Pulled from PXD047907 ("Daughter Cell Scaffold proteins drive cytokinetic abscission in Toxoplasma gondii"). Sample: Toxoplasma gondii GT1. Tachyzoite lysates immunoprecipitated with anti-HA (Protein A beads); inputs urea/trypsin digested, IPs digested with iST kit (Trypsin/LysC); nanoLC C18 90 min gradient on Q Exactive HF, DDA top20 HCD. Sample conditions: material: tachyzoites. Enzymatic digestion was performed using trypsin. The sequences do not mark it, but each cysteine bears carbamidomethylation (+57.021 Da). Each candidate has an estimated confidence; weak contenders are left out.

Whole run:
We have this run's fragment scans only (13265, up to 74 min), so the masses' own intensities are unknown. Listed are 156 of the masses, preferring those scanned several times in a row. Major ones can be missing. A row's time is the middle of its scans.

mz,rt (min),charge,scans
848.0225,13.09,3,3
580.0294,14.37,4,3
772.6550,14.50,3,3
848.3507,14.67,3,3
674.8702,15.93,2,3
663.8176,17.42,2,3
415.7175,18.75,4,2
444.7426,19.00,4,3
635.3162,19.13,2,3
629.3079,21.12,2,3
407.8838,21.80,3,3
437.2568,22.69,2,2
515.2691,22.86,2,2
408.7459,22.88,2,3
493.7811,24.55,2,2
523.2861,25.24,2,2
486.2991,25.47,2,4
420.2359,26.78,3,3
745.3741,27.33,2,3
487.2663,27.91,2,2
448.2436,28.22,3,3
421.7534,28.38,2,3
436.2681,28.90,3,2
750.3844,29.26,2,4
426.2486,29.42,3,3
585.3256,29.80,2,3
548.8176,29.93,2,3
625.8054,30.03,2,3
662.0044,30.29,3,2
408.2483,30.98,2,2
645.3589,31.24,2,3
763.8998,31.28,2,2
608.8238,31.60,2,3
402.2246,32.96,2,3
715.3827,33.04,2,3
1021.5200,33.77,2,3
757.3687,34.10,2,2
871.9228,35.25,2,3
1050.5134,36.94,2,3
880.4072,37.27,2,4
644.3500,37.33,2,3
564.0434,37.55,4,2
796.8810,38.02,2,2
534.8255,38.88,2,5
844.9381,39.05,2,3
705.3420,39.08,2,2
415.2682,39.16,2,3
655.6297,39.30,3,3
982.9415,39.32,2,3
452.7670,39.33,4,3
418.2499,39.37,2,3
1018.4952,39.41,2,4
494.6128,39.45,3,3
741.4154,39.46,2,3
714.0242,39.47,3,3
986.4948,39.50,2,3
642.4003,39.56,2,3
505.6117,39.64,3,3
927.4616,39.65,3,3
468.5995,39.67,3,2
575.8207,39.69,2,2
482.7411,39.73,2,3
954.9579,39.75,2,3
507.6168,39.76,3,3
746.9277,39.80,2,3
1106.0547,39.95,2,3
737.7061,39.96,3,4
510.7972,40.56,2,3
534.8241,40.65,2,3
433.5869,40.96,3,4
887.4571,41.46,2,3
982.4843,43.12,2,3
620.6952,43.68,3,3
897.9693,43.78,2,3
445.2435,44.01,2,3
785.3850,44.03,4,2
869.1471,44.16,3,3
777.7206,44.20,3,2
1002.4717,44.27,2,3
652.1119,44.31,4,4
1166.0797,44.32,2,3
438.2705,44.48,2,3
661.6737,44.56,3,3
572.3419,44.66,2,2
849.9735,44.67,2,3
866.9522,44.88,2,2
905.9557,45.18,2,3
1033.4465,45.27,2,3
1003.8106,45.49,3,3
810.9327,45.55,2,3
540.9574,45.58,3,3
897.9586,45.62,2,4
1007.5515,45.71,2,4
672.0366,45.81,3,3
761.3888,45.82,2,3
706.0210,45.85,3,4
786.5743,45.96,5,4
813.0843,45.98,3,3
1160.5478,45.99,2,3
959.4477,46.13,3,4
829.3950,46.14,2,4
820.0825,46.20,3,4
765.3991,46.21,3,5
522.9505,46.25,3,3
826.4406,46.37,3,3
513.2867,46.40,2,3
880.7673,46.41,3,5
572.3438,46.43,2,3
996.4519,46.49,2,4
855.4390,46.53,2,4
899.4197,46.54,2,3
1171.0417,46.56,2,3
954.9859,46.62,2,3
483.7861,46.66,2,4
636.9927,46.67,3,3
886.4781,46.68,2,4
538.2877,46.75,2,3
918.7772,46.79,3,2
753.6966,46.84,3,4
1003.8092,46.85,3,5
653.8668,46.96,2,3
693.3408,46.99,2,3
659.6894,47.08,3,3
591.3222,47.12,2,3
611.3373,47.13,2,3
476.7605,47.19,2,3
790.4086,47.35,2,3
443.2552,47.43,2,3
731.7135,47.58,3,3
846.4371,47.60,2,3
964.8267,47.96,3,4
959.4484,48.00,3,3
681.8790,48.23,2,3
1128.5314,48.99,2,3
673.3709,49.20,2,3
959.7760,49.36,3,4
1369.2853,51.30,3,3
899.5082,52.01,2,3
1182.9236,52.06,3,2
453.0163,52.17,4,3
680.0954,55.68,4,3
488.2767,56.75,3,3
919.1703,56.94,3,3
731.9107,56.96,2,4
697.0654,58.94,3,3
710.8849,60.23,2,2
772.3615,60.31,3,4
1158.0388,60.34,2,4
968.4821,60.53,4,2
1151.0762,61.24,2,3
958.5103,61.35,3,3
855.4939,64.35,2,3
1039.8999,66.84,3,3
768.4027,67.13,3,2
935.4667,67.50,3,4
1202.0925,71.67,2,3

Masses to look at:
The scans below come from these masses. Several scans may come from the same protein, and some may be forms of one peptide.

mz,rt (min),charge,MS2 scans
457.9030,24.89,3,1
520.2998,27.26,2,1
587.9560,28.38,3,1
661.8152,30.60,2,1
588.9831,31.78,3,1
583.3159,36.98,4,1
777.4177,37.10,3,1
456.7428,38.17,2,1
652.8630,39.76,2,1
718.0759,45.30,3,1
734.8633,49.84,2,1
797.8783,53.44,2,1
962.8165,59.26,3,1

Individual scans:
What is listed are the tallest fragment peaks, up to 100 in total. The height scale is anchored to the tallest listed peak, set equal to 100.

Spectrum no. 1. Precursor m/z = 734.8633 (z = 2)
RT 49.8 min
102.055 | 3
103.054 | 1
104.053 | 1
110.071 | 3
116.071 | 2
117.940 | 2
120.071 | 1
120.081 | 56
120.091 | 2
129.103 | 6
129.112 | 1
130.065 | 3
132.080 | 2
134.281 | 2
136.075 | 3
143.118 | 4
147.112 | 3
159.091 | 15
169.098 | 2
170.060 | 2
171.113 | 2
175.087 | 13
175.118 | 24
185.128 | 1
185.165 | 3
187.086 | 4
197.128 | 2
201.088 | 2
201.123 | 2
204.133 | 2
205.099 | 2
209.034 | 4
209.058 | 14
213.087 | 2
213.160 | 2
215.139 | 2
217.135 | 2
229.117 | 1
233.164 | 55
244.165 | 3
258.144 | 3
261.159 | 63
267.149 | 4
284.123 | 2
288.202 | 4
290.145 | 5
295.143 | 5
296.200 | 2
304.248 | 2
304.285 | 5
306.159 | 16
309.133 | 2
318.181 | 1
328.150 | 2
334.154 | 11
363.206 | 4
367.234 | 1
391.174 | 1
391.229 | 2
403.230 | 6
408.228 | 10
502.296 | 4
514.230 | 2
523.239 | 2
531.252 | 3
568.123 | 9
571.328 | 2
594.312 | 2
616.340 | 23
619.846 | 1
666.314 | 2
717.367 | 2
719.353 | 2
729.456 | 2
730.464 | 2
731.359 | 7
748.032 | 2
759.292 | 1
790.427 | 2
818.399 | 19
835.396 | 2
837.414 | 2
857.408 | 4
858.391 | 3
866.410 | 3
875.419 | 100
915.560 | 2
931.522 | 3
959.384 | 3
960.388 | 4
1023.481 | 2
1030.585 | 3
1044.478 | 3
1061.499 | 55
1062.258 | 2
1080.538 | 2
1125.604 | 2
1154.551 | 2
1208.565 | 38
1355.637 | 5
Assignment: IFFWGSDNVLDR
Confidence: 0.99
From: Peptidase M16 inactive domain-containing protein (TGGT1_227948, S7W5W7)
Peak assignments: y1 +R (175.118); y2 +D (290.145); y3 +L (403.230); y4 +V (502.296); y5 +N (616.340); y7 +SD (818.399); y8 +G (875.419); y9 +W (1061.499); y9 2+ (531.252); y10 +F (1208.565); y11 +F (1355.637); b2 +IF (261.159); b3 +F (408.228); b4 +W (594.312); y8-H2O (857.408); y8-NH3 (858.391); y9-NH3 (1044.478); a2 (233.164); VL-CO internal (185.165); LD-CO internal (201.123); VL internal (213.160); LD internal (229.117); FF-CO internal (267.149); FF internal (295.143); FW-CO internal (306.159); FW internal (334.154); FWG internal (391.174); imm. F (120.081); imm. R (129.112); imm. W (159.091)

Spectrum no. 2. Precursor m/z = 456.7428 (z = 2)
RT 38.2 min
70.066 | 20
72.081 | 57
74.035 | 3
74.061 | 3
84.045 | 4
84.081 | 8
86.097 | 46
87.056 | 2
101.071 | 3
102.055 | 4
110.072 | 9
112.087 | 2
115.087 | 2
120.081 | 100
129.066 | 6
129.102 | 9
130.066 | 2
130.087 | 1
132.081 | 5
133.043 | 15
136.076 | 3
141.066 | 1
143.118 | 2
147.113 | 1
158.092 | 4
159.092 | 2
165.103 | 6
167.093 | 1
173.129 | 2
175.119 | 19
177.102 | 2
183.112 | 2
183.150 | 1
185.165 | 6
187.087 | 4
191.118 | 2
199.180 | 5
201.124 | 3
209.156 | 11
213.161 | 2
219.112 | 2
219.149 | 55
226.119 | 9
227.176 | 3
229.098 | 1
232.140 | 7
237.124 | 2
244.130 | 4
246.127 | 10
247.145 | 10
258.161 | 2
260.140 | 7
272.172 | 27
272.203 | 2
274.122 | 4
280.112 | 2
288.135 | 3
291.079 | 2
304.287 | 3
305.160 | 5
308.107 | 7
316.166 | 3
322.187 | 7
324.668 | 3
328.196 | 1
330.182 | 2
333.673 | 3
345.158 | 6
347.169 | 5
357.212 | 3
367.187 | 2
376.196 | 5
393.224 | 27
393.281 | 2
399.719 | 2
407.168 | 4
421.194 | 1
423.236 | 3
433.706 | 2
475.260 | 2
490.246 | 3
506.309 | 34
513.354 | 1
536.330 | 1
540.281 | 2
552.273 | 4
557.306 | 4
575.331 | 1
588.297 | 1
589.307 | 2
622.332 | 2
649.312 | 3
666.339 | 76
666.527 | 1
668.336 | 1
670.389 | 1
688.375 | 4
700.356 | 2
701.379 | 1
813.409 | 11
Assignment: VFCIAFR
Confidence: 0.99
From: Peptidase M16 inactive domain-containing protein (TGGT1_227948, S7W5W7)
Peak assignments: y1 +R (175.119); y2 +F (322.187); y3 +A (393.224); y4 +I (506.309); y5 +C (666.339); y5 2+ (333.673); y6 +F (813.409); b2 +VF (247.145); y1-NH3 (158.092); y2-NH3 (305.160); y3-NH3 (376.196); y5-NH3 (649.312); a2 (219.149); AF-CO internal (191.118); AF internal (219.112); CI-CO internal (246.127); CI internal (274.122); FC-CO internal (280.112); FC internal (308.107); CIA internal (345.158); FCI internal (421.194); imm. V (72.081); imm. L/I (86.097); imm. R-NH3 (112.087); imm. F (120.081); imm. C(cam) (133.043)

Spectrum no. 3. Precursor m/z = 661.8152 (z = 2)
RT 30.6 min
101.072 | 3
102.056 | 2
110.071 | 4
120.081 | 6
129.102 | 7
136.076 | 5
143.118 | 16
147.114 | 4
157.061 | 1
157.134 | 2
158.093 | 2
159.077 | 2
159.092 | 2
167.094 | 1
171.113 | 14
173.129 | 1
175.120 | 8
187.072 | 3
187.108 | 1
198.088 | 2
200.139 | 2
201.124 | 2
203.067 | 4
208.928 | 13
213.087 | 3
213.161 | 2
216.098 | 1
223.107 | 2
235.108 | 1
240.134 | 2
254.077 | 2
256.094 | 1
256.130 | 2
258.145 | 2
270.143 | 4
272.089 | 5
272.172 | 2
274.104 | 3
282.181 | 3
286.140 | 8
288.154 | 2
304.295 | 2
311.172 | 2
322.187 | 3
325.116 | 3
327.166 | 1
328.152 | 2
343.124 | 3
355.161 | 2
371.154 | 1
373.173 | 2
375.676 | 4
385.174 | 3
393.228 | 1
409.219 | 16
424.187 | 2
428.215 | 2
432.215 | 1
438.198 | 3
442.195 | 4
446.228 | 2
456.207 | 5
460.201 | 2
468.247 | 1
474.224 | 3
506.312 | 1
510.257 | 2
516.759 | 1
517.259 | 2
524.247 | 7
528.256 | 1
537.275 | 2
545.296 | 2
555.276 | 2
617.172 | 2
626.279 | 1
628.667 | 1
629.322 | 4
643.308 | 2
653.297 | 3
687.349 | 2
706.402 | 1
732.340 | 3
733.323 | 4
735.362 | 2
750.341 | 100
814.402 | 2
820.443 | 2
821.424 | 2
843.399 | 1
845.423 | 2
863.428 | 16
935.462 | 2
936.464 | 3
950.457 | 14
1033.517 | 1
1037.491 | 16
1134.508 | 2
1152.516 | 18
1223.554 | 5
Assignment: VADSSLPEDSFR
Confidence: 0.99
From: Peptidase M16 inactive domain-containing protein (TGGT1_227948, S7W5W7)
Peak assignments: y1 +R (175.120); y2 +F (322.187); y3 +S (409.219); y4 +D (524.247); y6 +PE (750.341); y6 2+ (375.676); y7 +L (863.428); y7 2+ (432.215); y8 +S (950.457); y9 +S (1037.491); y10 +D (1152.516); y11 +A (1223.554); b2 +VA (171.113); b3 +D (286.140); b4 +S (373.173); b5 +S (460.201); y1-NH3 (158.093); y6-NH3 (733.323); y7-H2O (845.423); y10-H2O (1134.508); b4-H2O (355.161); b5-H2O (442.195); b6-H2O (555.276); a2 (143.118); a3 (258.145); AD-CO internal (159.077); SL-CO internal (173.129); AD internal (187.072); SL internal (201.124); DS internal (203.067); SF internal (235.108); ADS-H2O internal (256.094); SSL-H2O internal (270.143); ADS internal (274.104); SSL internal (288.154); imm. E (102.056); imm. F (120.081)

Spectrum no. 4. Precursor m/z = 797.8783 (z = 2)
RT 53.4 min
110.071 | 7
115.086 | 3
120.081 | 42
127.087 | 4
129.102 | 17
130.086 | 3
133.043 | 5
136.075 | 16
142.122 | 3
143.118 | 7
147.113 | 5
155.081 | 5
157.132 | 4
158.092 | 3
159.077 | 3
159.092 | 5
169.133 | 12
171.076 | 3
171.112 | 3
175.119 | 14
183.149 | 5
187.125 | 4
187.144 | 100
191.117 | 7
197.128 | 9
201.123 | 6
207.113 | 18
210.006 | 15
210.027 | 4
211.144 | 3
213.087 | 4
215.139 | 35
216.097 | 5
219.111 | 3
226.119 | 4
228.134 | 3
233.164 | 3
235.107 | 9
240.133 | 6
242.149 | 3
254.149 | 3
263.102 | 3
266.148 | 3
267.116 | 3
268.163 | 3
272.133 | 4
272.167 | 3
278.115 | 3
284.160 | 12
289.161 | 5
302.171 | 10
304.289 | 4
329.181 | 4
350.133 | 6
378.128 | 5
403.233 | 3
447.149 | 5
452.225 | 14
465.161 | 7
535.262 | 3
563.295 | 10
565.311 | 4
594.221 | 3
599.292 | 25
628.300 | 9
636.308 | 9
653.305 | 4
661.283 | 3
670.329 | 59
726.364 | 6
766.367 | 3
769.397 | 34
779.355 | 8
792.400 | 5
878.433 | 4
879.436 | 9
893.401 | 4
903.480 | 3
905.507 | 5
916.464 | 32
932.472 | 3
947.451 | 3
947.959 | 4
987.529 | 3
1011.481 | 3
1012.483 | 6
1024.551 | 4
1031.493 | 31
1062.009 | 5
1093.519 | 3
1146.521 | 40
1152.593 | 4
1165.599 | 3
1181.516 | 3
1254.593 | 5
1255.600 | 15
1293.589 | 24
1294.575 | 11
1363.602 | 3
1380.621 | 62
Assignment: TLSFDDFVAFYNR
Confidence: 0.99
From: Peptidase M16 inactive domain-containing protein (TGGT1_227948, S7W5W7)
Peak assignments: y1 +R (175.119); y2 +N (289.161); y3 +Y (452.225); y4 +F (599.292); y5 +A (670.329); y6 +V (769.397); y7 +F (916.464); y8 +D (1031.493); y9 +D (1146.521); y10 +F (1293.589); y11 +S (1380.621); b2 +TL (215.139); b3 +S (302.171); y1-NH3 (158.092); y2-NH3 (272.133); y5-NH3 (653.305); y11-NH3 (1363.602); b2-H2O (197.128); b3-H2O (284.160); b6-H2O (661.283); a2 (187.144); VA-CO internal (143.118); VA internal (171.112); AF-CO internal (191.117); LS internal (201.123); SF-CO internal (207.113); AF internal (219.111); SF internal (235.107); FD internal (263.102); YN internal (278.115); SFD internal (350.133); FDD internal (378.128); SFDD internal (465.161); imm. F (120.081); imm. Y (136.075)

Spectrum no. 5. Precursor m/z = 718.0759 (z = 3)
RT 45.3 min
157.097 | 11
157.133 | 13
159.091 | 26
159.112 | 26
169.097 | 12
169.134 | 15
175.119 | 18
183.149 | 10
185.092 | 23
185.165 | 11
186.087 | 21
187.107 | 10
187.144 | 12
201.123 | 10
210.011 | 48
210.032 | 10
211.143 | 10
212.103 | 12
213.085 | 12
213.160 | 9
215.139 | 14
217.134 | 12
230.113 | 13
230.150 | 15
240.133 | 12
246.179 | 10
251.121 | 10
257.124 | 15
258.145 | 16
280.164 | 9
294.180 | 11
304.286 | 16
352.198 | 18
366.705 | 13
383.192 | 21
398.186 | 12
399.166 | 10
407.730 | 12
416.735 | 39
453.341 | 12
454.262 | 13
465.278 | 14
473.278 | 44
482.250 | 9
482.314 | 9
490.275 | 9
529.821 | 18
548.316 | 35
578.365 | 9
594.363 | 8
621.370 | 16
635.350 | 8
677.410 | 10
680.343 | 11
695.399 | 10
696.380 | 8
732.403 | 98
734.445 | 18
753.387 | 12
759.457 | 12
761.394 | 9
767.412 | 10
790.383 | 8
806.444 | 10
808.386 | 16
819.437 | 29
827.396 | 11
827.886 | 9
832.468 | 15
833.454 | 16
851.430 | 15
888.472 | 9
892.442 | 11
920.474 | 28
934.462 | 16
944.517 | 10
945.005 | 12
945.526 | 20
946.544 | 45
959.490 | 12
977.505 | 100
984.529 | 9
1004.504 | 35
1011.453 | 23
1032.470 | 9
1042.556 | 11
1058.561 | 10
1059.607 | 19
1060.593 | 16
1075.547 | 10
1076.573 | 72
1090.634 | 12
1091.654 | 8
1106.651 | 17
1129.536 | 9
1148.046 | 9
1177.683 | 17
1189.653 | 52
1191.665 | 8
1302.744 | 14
Assignment: QTLGVLTHLLVGTSPSPLYR
Confidence: 0.99
From: Peptidase M16 inactive domain-containing protein (TGGT1_227948, S7W5W7)
Peak assignments: y1 +R (175.119); y4 +PLY (548.316); y5 +S (635.350); y6 +P (732.403); y6 2+ (366.705); y7 +S (819.437); y8 +T (920.474); y9 +G (977.505); y10 +V (1076.573); y11 +L (1189.653); y12 +L (1302.744); b2 +QT (230.113); y9-H2O (959.490); y10-H2O (1058.561); b2-H2O (212.103); b2-NH3 (213.085); b4-NH3 (383.192); b6-H2O (594.363); b8-H2O (832.468); b8-NH3 (833.454); b8-H2O 2+ (416.735); b9-NH3 (946.544); b9-H2O 2+ (473.278); b10-H2O 2+ (529.821); GV internal (157.097); PL-CO internal (183.149); SP internal (185.092); VL-CO internal (185.165); TL-CO internal (187.144); PL internal (211.143); VL internal (213.160); TL internal (215.139); VGT-H2O internal (240.133); VGT internal (258.145); LTH internal (352.198); LTHL internal (465.278)

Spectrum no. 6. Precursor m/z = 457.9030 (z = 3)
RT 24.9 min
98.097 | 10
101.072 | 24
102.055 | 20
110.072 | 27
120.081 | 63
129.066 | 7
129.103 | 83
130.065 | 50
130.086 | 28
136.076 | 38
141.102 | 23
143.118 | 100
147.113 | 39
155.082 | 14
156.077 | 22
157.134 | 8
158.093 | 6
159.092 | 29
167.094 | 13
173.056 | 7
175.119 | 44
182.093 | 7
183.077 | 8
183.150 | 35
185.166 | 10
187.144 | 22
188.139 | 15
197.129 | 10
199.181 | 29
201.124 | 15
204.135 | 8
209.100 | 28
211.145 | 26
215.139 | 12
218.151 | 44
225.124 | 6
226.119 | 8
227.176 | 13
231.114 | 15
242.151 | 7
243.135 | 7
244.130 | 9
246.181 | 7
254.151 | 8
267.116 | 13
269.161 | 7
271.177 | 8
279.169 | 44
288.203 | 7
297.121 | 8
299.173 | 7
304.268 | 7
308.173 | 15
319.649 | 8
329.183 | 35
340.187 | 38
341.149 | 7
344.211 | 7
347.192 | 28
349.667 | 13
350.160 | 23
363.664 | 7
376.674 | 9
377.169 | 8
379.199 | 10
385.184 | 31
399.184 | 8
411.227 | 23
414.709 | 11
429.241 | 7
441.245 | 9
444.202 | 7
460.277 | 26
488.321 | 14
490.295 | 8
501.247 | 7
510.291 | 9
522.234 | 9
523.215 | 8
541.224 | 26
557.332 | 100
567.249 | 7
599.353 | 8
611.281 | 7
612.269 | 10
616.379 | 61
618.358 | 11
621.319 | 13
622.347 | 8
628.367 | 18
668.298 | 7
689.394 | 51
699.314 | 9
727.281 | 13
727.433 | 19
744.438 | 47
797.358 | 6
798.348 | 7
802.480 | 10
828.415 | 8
Assignment: QADKDWAPIEAK
Confidence: 0.99
From: Peptidase M16 inactive domain-containing protein (TGGT1_227948, S7W5W7)
Peak assignments: y1 +K (147.113); y2 +A (218.151); y3 +E (347.192); y4 +I (460.277); y5 +P (557.332); y5 2+ (279.169); y6 +A (628.367); y1-H2O (129.103); y1-NH3 (130.086); y2-NH3 (201.124); y3-H2O (329.183); b2-H2O (182.093); b2-NH3 (183.077); b3-H2O (297.121); b5-NH3 (541.224); b6-H2O 2+ (363.664); b7-H2O (797.358); b7-NH3 (798.348); b7-H2O 2+ (399.184); a1 (101.072); PIE internal (340.187); APIE internal (411.227); KDWA internal (501.247); imm. E (102.055); imm. W (159.092)

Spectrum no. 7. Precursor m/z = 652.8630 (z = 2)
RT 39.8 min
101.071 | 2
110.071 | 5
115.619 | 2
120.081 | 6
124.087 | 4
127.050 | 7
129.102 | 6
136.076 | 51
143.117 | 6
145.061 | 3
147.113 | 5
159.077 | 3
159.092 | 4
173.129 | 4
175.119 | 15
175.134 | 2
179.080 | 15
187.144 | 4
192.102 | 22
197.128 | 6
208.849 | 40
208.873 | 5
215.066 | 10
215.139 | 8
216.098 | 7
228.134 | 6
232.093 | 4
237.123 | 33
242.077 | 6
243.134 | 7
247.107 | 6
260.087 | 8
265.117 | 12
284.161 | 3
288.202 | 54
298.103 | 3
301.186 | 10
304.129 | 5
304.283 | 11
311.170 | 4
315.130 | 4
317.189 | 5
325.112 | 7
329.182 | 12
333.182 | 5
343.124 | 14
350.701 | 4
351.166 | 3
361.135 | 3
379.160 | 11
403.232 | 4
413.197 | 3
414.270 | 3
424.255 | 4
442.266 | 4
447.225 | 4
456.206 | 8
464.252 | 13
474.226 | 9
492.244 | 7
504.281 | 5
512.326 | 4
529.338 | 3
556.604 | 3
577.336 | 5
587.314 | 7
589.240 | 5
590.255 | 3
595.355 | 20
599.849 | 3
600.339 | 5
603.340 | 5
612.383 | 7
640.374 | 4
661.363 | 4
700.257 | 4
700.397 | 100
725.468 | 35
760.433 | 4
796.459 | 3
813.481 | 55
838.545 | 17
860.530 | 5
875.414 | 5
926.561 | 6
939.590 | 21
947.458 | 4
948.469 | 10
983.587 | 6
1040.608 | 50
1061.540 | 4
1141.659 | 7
Assignment: YTGGILPVTDIR
Confidence: 0.99
From: Peptidase M16 inactive domain-containing protein (TGGT1_227948, S7W5W7)
Peak assignments: y1 +R (175.119); y2 +I (288.202); y3 +D (403.232); y4 +T (504.281); y5 +V (603.340); y6 +P (700.397); y6 2+ (350.701); y7 +L (813.481); y8 +I (926.561); y9 +G (983.587); y10 +G (1040.608); y11 +T (1141.659); b2 +YT (265.117); b4 +GG (379.160); b5 +I (492.244); y7-NH3 (796.459); b2-H2O (247.107); b3-H2O (304.129); b6-H2O (587.314); a2 (237.123); a4 (351.166); a5 (464.252); TG internal (159.077); PV internal (197.128); TGG internal (216.098); GGI internal (228.134); TGGI internal (329.182); imm. Y (136.076)

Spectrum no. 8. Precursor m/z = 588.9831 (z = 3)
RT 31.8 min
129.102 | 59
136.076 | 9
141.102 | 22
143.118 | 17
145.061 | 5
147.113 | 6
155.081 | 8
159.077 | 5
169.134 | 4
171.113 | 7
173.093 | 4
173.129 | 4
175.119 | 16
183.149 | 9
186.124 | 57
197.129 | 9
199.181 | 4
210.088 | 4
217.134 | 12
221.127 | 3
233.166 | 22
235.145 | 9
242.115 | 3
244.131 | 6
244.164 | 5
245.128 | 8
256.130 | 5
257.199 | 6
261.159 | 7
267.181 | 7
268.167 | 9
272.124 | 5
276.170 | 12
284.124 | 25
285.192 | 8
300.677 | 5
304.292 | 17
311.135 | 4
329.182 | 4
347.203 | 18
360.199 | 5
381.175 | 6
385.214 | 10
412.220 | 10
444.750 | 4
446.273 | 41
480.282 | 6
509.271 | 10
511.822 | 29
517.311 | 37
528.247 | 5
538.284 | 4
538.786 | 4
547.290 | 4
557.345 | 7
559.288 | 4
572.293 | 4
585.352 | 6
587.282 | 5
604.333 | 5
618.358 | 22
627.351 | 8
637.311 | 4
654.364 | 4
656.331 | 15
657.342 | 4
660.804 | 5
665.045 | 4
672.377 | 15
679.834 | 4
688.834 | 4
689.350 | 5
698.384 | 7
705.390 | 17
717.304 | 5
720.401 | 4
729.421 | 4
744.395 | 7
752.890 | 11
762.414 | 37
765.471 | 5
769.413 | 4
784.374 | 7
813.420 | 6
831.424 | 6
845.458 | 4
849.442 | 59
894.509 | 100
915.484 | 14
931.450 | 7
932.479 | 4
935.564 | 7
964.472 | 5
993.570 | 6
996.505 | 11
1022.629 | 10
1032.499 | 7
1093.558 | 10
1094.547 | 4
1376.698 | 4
Assignment: LFKPGEPFSGSTAVATR
Confidence: 0.99
From: Peptidase M16 inactive domain-containing protein (TGGT1_227948, S7W5W7)
Peak assignments: y1 +R (175.119); y2 +T (276.170); y3 +A (347.203); y4 +V (446.273); y5 +A (517.311); y6 +T (618.358); y7 +S (705.390); y8 +G (762.414); y9 +S (849.442); y10 +F (996.505); y11 +P (1093.558); y11 2+ (547.290); y14 +PGE (1376.698); y14 2+ (688.834); y15 2+ +K (752.890); b2 +LF (261.159); b6 (672.377); b7 +P (769.413); b7 2+ (385.214); y6-H2O 2+ (300.677); y8-H2O (744.395); y9-H2O (831.424); y11-H2O 2+ (538.284); y14-H2O 2+ (679.834); b3-H2O 2+ (186.124); b4-NH3 2+ (235.145); b6-H2O (654.364); a2 (233.166); AV-CO internal (143.118); SG internal (145.061); PG internal (155.081); AV internal (171.113); TA internal (173.093); PF-CO internal (217.134); PF internal (245.128); PGE internal (284.124); PGEP internal (381.175); KPGE internal (412.220); PGEPF internal (528.247); y11-H2O 2+ isotope (538.786)

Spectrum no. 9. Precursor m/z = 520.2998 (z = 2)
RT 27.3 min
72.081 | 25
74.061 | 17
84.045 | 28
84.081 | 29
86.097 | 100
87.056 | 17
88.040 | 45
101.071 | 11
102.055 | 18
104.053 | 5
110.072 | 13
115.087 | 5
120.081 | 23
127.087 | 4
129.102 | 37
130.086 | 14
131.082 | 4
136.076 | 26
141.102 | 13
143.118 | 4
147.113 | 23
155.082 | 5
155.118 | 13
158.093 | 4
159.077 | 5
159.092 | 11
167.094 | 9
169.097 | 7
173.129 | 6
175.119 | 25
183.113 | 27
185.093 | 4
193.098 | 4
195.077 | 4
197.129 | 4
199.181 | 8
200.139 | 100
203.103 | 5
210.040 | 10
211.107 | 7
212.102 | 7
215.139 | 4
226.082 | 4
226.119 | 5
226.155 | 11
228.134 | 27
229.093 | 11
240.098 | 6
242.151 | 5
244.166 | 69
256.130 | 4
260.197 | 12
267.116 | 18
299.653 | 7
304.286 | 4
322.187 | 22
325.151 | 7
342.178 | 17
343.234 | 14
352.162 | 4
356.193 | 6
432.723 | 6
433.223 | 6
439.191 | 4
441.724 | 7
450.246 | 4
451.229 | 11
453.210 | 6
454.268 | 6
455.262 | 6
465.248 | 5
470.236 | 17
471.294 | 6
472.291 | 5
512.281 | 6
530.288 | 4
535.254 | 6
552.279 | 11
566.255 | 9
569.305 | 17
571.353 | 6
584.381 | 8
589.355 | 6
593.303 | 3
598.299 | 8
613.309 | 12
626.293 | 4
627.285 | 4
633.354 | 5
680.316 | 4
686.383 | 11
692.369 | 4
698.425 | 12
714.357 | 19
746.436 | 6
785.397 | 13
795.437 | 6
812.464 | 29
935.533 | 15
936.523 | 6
Assignment: NLNNLQVPK
Confidence: 0.99
From: Peptidase M16 inactive domain-containing protein (TGGT1_227948, S7W5W7)
Peak assignments: y1 +K (147.113); y2 +P (244.166); y3 +V (343.234); y4 +Q (471.294); y5 +L (584.381); y6 +N (698.425); y7 +N (812.464); b2 +NL (228.134); b3 +N (342.178); b5 +NL (569.305); y1-H2O (129.102); y1-NH3 (130.086); y2-H2O (226.155); y4-NH3 (454.268); y7-NH3 (795.437); b2-NH3 (211.107); b3-NH3 (325.151); b4-NH3 (439.191); b5-NH3 (552.279); a1 (87.056); a2 (200.139); NLQ internal (356.193); LNNL internal (455.262); NNLQ internal (470.236); imm. V (72.081); imm. Q-NH3 (84.045); imm. K-NH3 (84.081); imm. L/I (86.097); imm. Q (101.071)

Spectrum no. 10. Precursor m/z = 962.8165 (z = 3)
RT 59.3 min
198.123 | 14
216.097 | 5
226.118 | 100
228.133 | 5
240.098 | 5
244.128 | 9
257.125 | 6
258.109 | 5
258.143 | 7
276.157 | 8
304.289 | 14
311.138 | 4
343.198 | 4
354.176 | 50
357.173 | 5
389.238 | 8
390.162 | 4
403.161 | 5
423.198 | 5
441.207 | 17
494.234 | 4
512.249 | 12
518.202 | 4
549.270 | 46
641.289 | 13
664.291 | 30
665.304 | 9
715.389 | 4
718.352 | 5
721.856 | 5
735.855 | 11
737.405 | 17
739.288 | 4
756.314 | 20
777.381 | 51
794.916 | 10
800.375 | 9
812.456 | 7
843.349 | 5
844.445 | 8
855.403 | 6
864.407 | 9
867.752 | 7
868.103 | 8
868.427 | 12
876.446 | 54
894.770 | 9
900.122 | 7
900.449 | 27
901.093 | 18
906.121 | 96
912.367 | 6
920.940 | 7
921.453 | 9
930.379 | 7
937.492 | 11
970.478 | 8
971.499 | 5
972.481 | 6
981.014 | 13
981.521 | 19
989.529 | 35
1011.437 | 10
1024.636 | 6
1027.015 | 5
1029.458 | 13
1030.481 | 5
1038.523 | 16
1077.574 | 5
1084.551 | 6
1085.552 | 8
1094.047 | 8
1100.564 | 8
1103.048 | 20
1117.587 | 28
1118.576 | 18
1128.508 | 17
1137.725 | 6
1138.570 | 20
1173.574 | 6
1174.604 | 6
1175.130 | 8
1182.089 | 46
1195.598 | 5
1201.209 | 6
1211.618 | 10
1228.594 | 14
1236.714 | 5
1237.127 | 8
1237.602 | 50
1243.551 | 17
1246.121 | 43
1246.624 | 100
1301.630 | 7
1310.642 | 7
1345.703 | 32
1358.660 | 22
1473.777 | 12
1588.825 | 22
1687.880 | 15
Assignment: GIPQQSAEDSSVVDKVEQIVLDCLEK
Confidence: 0.99
From: Peptidase M16 inactive domain-containing protein (TGGT1_227948, S7W5W7)
Peak assignments: y2 +EK (276.157); y3 +L (389.238); y4 +C (549.270); y5 +D (664.291); y6 +L (777.381); y7 +V (876.446); y8 +I (989.529); y9 +Q (1117.587); y10 +E (1246.624); y11 +V (1345.703); y12 +K (1473.777); y12 2+ (737.405); y13 +D (1588.825); y13 2+ (794.916); y14 +V (1687.880); y14 2+ (844.445); y16 2+ +SV (937.492); y17 2+ +S (981.014); y18 2+ +D (1038.523); y19 2+ +E (1103.048); y20 2+ +A (1138.570); y21 2+ +S (1182.089); y22 2+ +Q (1246.121); y24 2+ +PQ (1358.660); y2-H2O (258.143); y9-NH3 (1100.564); y19-H2O 2+ (1094.047); y21-NH3 2+ (1173.574); y22-H2O 2+ (1237.127); y22-NH3 2+ (1237.602); y23-NH3 2+ (1301.630); PQ-CO internal (198.123); QS internal (216.097); PQ internal (226.118); EQ-H2O internal (240.098); DK internal (244.128); QQ internal (257.125); EQ internal (258.109); VDK internal (343.198); PQQ internal (354.176); VEQ internal (357.173); CLE internal (403.161); PQQS internal (441.207); PQQSA internal (512.249); PQQSAE internal (641.289); y17 2+ isotope (981.521)

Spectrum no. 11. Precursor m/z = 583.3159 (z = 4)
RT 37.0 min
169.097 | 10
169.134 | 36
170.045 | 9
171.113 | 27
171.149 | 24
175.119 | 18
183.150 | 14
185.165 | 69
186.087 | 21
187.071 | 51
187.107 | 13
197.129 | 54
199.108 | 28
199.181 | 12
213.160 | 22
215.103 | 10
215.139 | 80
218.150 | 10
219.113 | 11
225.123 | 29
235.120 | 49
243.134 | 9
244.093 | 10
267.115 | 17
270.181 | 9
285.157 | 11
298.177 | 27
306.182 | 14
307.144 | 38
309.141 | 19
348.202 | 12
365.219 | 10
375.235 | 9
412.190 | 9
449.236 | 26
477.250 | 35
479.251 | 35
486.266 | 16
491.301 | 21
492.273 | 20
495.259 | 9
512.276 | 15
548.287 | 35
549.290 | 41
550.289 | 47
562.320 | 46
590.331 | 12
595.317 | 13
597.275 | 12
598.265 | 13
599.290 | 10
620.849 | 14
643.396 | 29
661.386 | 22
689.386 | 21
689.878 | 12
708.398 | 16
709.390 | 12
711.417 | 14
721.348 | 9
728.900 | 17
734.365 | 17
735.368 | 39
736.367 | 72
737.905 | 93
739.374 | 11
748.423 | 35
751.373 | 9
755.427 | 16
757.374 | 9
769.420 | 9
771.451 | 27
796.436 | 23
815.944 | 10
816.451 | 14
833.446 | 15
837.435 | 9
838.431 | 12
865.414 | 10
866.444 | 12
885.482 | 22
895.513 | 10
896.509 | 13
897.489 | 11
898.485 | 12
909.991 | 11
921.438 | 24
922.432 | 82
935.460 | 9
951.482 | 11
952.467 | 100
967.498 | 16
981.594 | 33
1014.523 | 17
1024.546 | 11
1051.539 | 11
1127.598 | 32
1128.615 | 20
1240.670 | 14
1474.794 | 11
Assignment: TPVVDSTGVPHILEHSVLSGSAK
Confidence: 0.99
From: Peptidase M16 inactive domain-containing protein (TGGT1_227948, S7W5W7)
Peak assignments: y2 +AK (218.150); y5 +SGS (449.236); y5 2+ (225.123); y6 +L (562.320); y7 +V (661.386); y8 +S (748.423); y9 +H (885.482); y10 +E (1014.523); y11 +L (1127.598); y12 2+ +I (620.849); y13 2+ +H (689.386); y14 +P (1474.794); y14 2+ (737.905); y14 3+ (492.273); y16 2+ +GV (815.944); y18 2+ +ST (909.991); y19 2+ +D (967.498); b2 +TP (199.108); b3 +V (298.177); b5 +VD (512.276); b8 +STG (757.374); y14-H2O 2+ (728.900); b9-H2O (838.431); a2 (171.113); a3 (270.181); PHI internal (348.202); PHILE internal (590.331); y16 2+ isotope (816.451)

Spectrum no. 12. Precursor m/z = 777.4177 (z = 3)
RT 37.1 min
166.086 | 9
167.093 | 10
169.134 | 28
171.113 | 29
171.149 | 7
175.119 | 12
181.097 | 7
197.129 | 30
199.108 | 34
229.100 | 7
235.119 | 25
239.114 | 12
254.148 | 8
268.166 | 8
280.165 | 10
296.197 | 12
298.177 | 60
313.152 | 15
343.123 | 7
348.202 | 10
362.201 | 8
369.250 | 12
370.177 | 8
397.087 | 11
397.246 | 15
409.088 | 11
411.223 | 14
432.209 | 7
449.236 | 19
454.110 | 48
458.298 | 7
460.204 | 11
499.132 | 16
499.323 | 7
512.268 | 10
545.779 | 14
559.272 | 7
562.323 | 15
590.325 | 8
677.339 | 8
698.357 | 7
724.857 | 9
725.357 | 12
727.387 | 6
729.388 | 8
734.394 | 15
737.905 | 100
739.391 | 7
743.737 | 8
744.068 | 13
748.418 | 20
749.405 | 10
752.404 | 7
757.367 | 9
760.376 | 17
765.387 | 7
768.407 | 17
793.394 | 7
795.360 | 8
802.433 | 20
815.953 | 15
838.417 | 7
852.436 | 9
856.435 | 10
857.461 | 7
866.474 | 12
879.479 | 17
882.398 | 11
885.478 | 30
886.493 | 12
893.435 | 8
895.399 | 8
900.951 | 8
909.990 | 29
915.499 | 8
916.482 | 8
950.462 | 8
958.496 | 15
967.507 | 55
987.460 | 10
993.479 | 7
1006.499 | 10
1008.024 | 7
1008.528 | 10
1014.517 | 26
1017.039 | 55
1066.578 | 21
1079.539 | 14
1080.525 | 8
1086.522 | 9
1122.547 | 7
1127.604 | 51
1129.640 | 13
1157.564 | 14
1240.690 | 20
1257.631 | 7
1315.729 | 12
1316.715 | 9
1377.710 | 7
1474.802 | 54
Same neutral mass as scan 11, in a different charge state and at about the same time. Recurring here: that scan's y9, y10, y11, y14, y14 2+, y16 2+, y18 2+ and y19 2+.
Assignment: TPVVDSTGVPHILEHSVLSGSAK
Confidence: 0.99
From: Peptidase M16 inactive domain-containing protein (TGGT1_227948, S7W5W7)
Peak assignments: y4 (362.201); y5 +S (449.236); y6 +L (562.323); y8 +SV (748.418); y9 +H (885.478); y10 +E (1014.517); y11 +L (1127.604); y12 +I (1240.690); y14 +PH (1474.802); y14 2+ (737.905); y16 2+ +GV (815.953); y17 2+ +T (866.474); y18 2+ +S (909.990); y19 2+ +D (967.507); y20 2+ +V (1017.039); y21 2+ +V (1066.578); y22 3+ +P (743.737); b2 +TP (199.108); b3 +V (298.177); b4 +V (397.246); b5 +D (512.268); b8 +STG (757.367); b9 +V (856.435); b11 2+ +PH (545.779); b13 +IL (1316.715); y5-NH3 (432.209); y14-NH3 2+ (729.388); y17-H2O 2+ (857.461); y19-H2O 2+ (958.496); y20-H2O 2+ (1008.024); y20-NH3 2+ (1008.528); b2-H2O (181.097); b3-H2O (280.165); a2 (171.113); a4 (369.250); PV-CO internal (169.134); PV internal (197.129); PH internal (235.119); GVP internal (254.148); PVV internal (296.197); PHI internal (348.202); PVVD internal (411.223); PHILEH internal (727.387); y22 3+ isotope (744.068)

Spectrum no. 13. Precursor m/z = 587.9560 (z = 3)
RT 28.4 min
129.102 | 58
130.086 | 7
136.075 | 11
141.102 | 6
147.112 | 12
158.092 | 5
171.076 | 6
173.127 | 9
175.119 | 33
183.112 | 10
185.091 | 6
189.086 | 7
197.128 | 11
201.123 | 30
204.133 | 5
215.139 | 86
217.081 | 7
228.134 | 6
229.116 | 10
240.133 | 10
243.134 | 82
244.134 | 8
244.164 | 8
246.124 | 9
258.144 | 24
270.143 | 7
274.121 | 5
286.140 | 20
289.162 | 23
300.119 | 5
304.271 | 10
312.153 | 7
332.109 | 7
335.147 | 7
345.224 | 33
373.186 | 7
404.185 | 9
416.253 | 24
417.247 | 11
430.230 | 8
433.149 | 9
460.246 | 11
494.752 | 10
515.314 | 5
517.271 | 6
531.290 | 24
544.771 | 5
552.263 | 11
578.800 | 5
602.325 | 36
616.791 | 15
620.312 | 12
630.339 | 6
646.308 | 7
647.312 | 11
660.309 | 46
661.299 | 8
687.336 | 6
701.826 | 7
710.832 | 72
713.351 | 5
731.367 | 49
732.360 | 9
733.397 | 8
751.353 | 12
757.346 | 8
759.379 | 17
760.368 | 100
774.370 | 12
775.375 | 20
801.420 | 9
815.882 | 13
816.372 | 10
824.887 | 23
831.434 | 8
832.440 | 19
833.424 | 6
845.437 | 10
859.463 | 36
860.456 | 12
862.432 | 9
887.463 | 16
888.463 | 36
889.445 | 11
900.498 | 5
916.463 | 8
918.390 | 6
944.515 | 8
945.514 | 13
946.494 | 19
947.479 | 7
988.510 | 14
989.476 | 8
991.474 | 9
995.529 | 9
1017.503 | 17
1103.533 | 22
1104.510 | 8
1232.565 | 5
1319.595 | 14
Assignment: LEVTSEDEKEAADAVR
Confidence: 0.99
From: Peptidase M16 inactive domain-containing protein (TGGT1_227948, S7W5W7)
Peak assignments: y1 +R (175.119); y3 +AV (345.224); y4 +D (460.246); y5 +A (531.290); y6 +A (602.325); y7 +E (731.367); y8 +K (859.463); y8 2+ (430.230); y9 +E (988.510); y9 2+ (494.752); y10 +D (1103.533); y10 2+ (552.263); y11 +E (1232.565); y11 2+ (616.791); y12 +S (1319.595); y12 2+ (660.309); y13 2+ +T (710.832); y14 2+ +V (760.368); y15 2+ +E (824.887); b2 +LE (243.134); y1-NH3 (158.092); y7-H2O (713.351); y13-H2O 2+ (701.826); y14-H2O 2+ (751.353); y15-H2O 2+ (815.882); y15-NH3 2+ (816.372); a2 (215.139); TS-H2O internal (171.076); VT-CO internal (173.127); VT-H2O internal (183.112); TS internal (189.086); VT internal (201.123); SE internal (217.081); EV internal (229.116); EK-H2O internal (240.133); EK internal (258.144); DAV internal (286.140); SED internal (332.109)

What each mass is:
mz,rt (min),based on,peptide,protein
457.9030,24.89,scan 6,QADKDWAPIEAK,Peptidase M16 inactive domain-containing protein (S7W5W7)
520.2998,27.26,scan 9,NLNNLQVPK,Peptidase M16 inactive domain-containing protein (S7W5W7)
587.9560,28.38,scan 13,LEVTSEDEKEAADAVR,Peptidase M16 inactive domain-containing protein (S7W5W7)
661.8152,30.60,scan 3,VADSSLPEDSFR,Peptidase M16 inactive domain-containing protein (S7W5W7)
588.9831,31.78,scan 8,LFKPGEPFSGSTAVATR,Peptidase M16 inactive domain-containing protein (S7W5W7)
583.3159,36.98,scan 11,TPVVDSTGVPHILEHSVLSGSAK,Peptidase M16 inactive domain-containing protein (S7W5W7)
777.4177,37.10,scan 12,TPVVDSTGVPHILEHSVLSGSAK,Peptidase M16 inactive domain-containing protein (S7W5W7)
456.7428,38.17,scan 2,VFCIAFR,Peptidase M16 inactive domain-containing protein (S7W5W7)
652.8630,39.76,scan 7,YTGGILPVTDIR,Peptidase M16 inactive domain-containing protein (S7W5W7)
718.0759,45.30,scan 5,QTLGVLTHLLVGTSPSPLYR,Peptidase M16 inactive domain-containing protein (S7W5W7)
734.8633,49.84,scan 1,IFFWGSDNVLDR,Peptidase M16 inactive domain-containing protein (S7W5W7)
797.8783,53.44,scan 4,TLSFDDFVAFYNR,Peptidase M16 inactive domain-containing protein (S7W5W7)
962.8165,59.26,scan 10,GIPQQSAEDSSVVDKVEQIVLDCLEK,Peptidase M16 inactive domain-containing protein (S7W5W7)

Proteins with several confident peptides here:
- Scans 1, 2, 3, 4, 5, 6, 7, 8, 9, 10, 11, 12 and 13: 12 peptides of Peptidase M16 inactive domain-containing protein (TGGT1_227948, S7W5W7). These scans cover residues 249-278, 348-363, 429-441, 450-461, 468-476, 535-554, 584-609, 844-855, 963-974, 1090-1106 and 1254-1265 of its 1306 residues.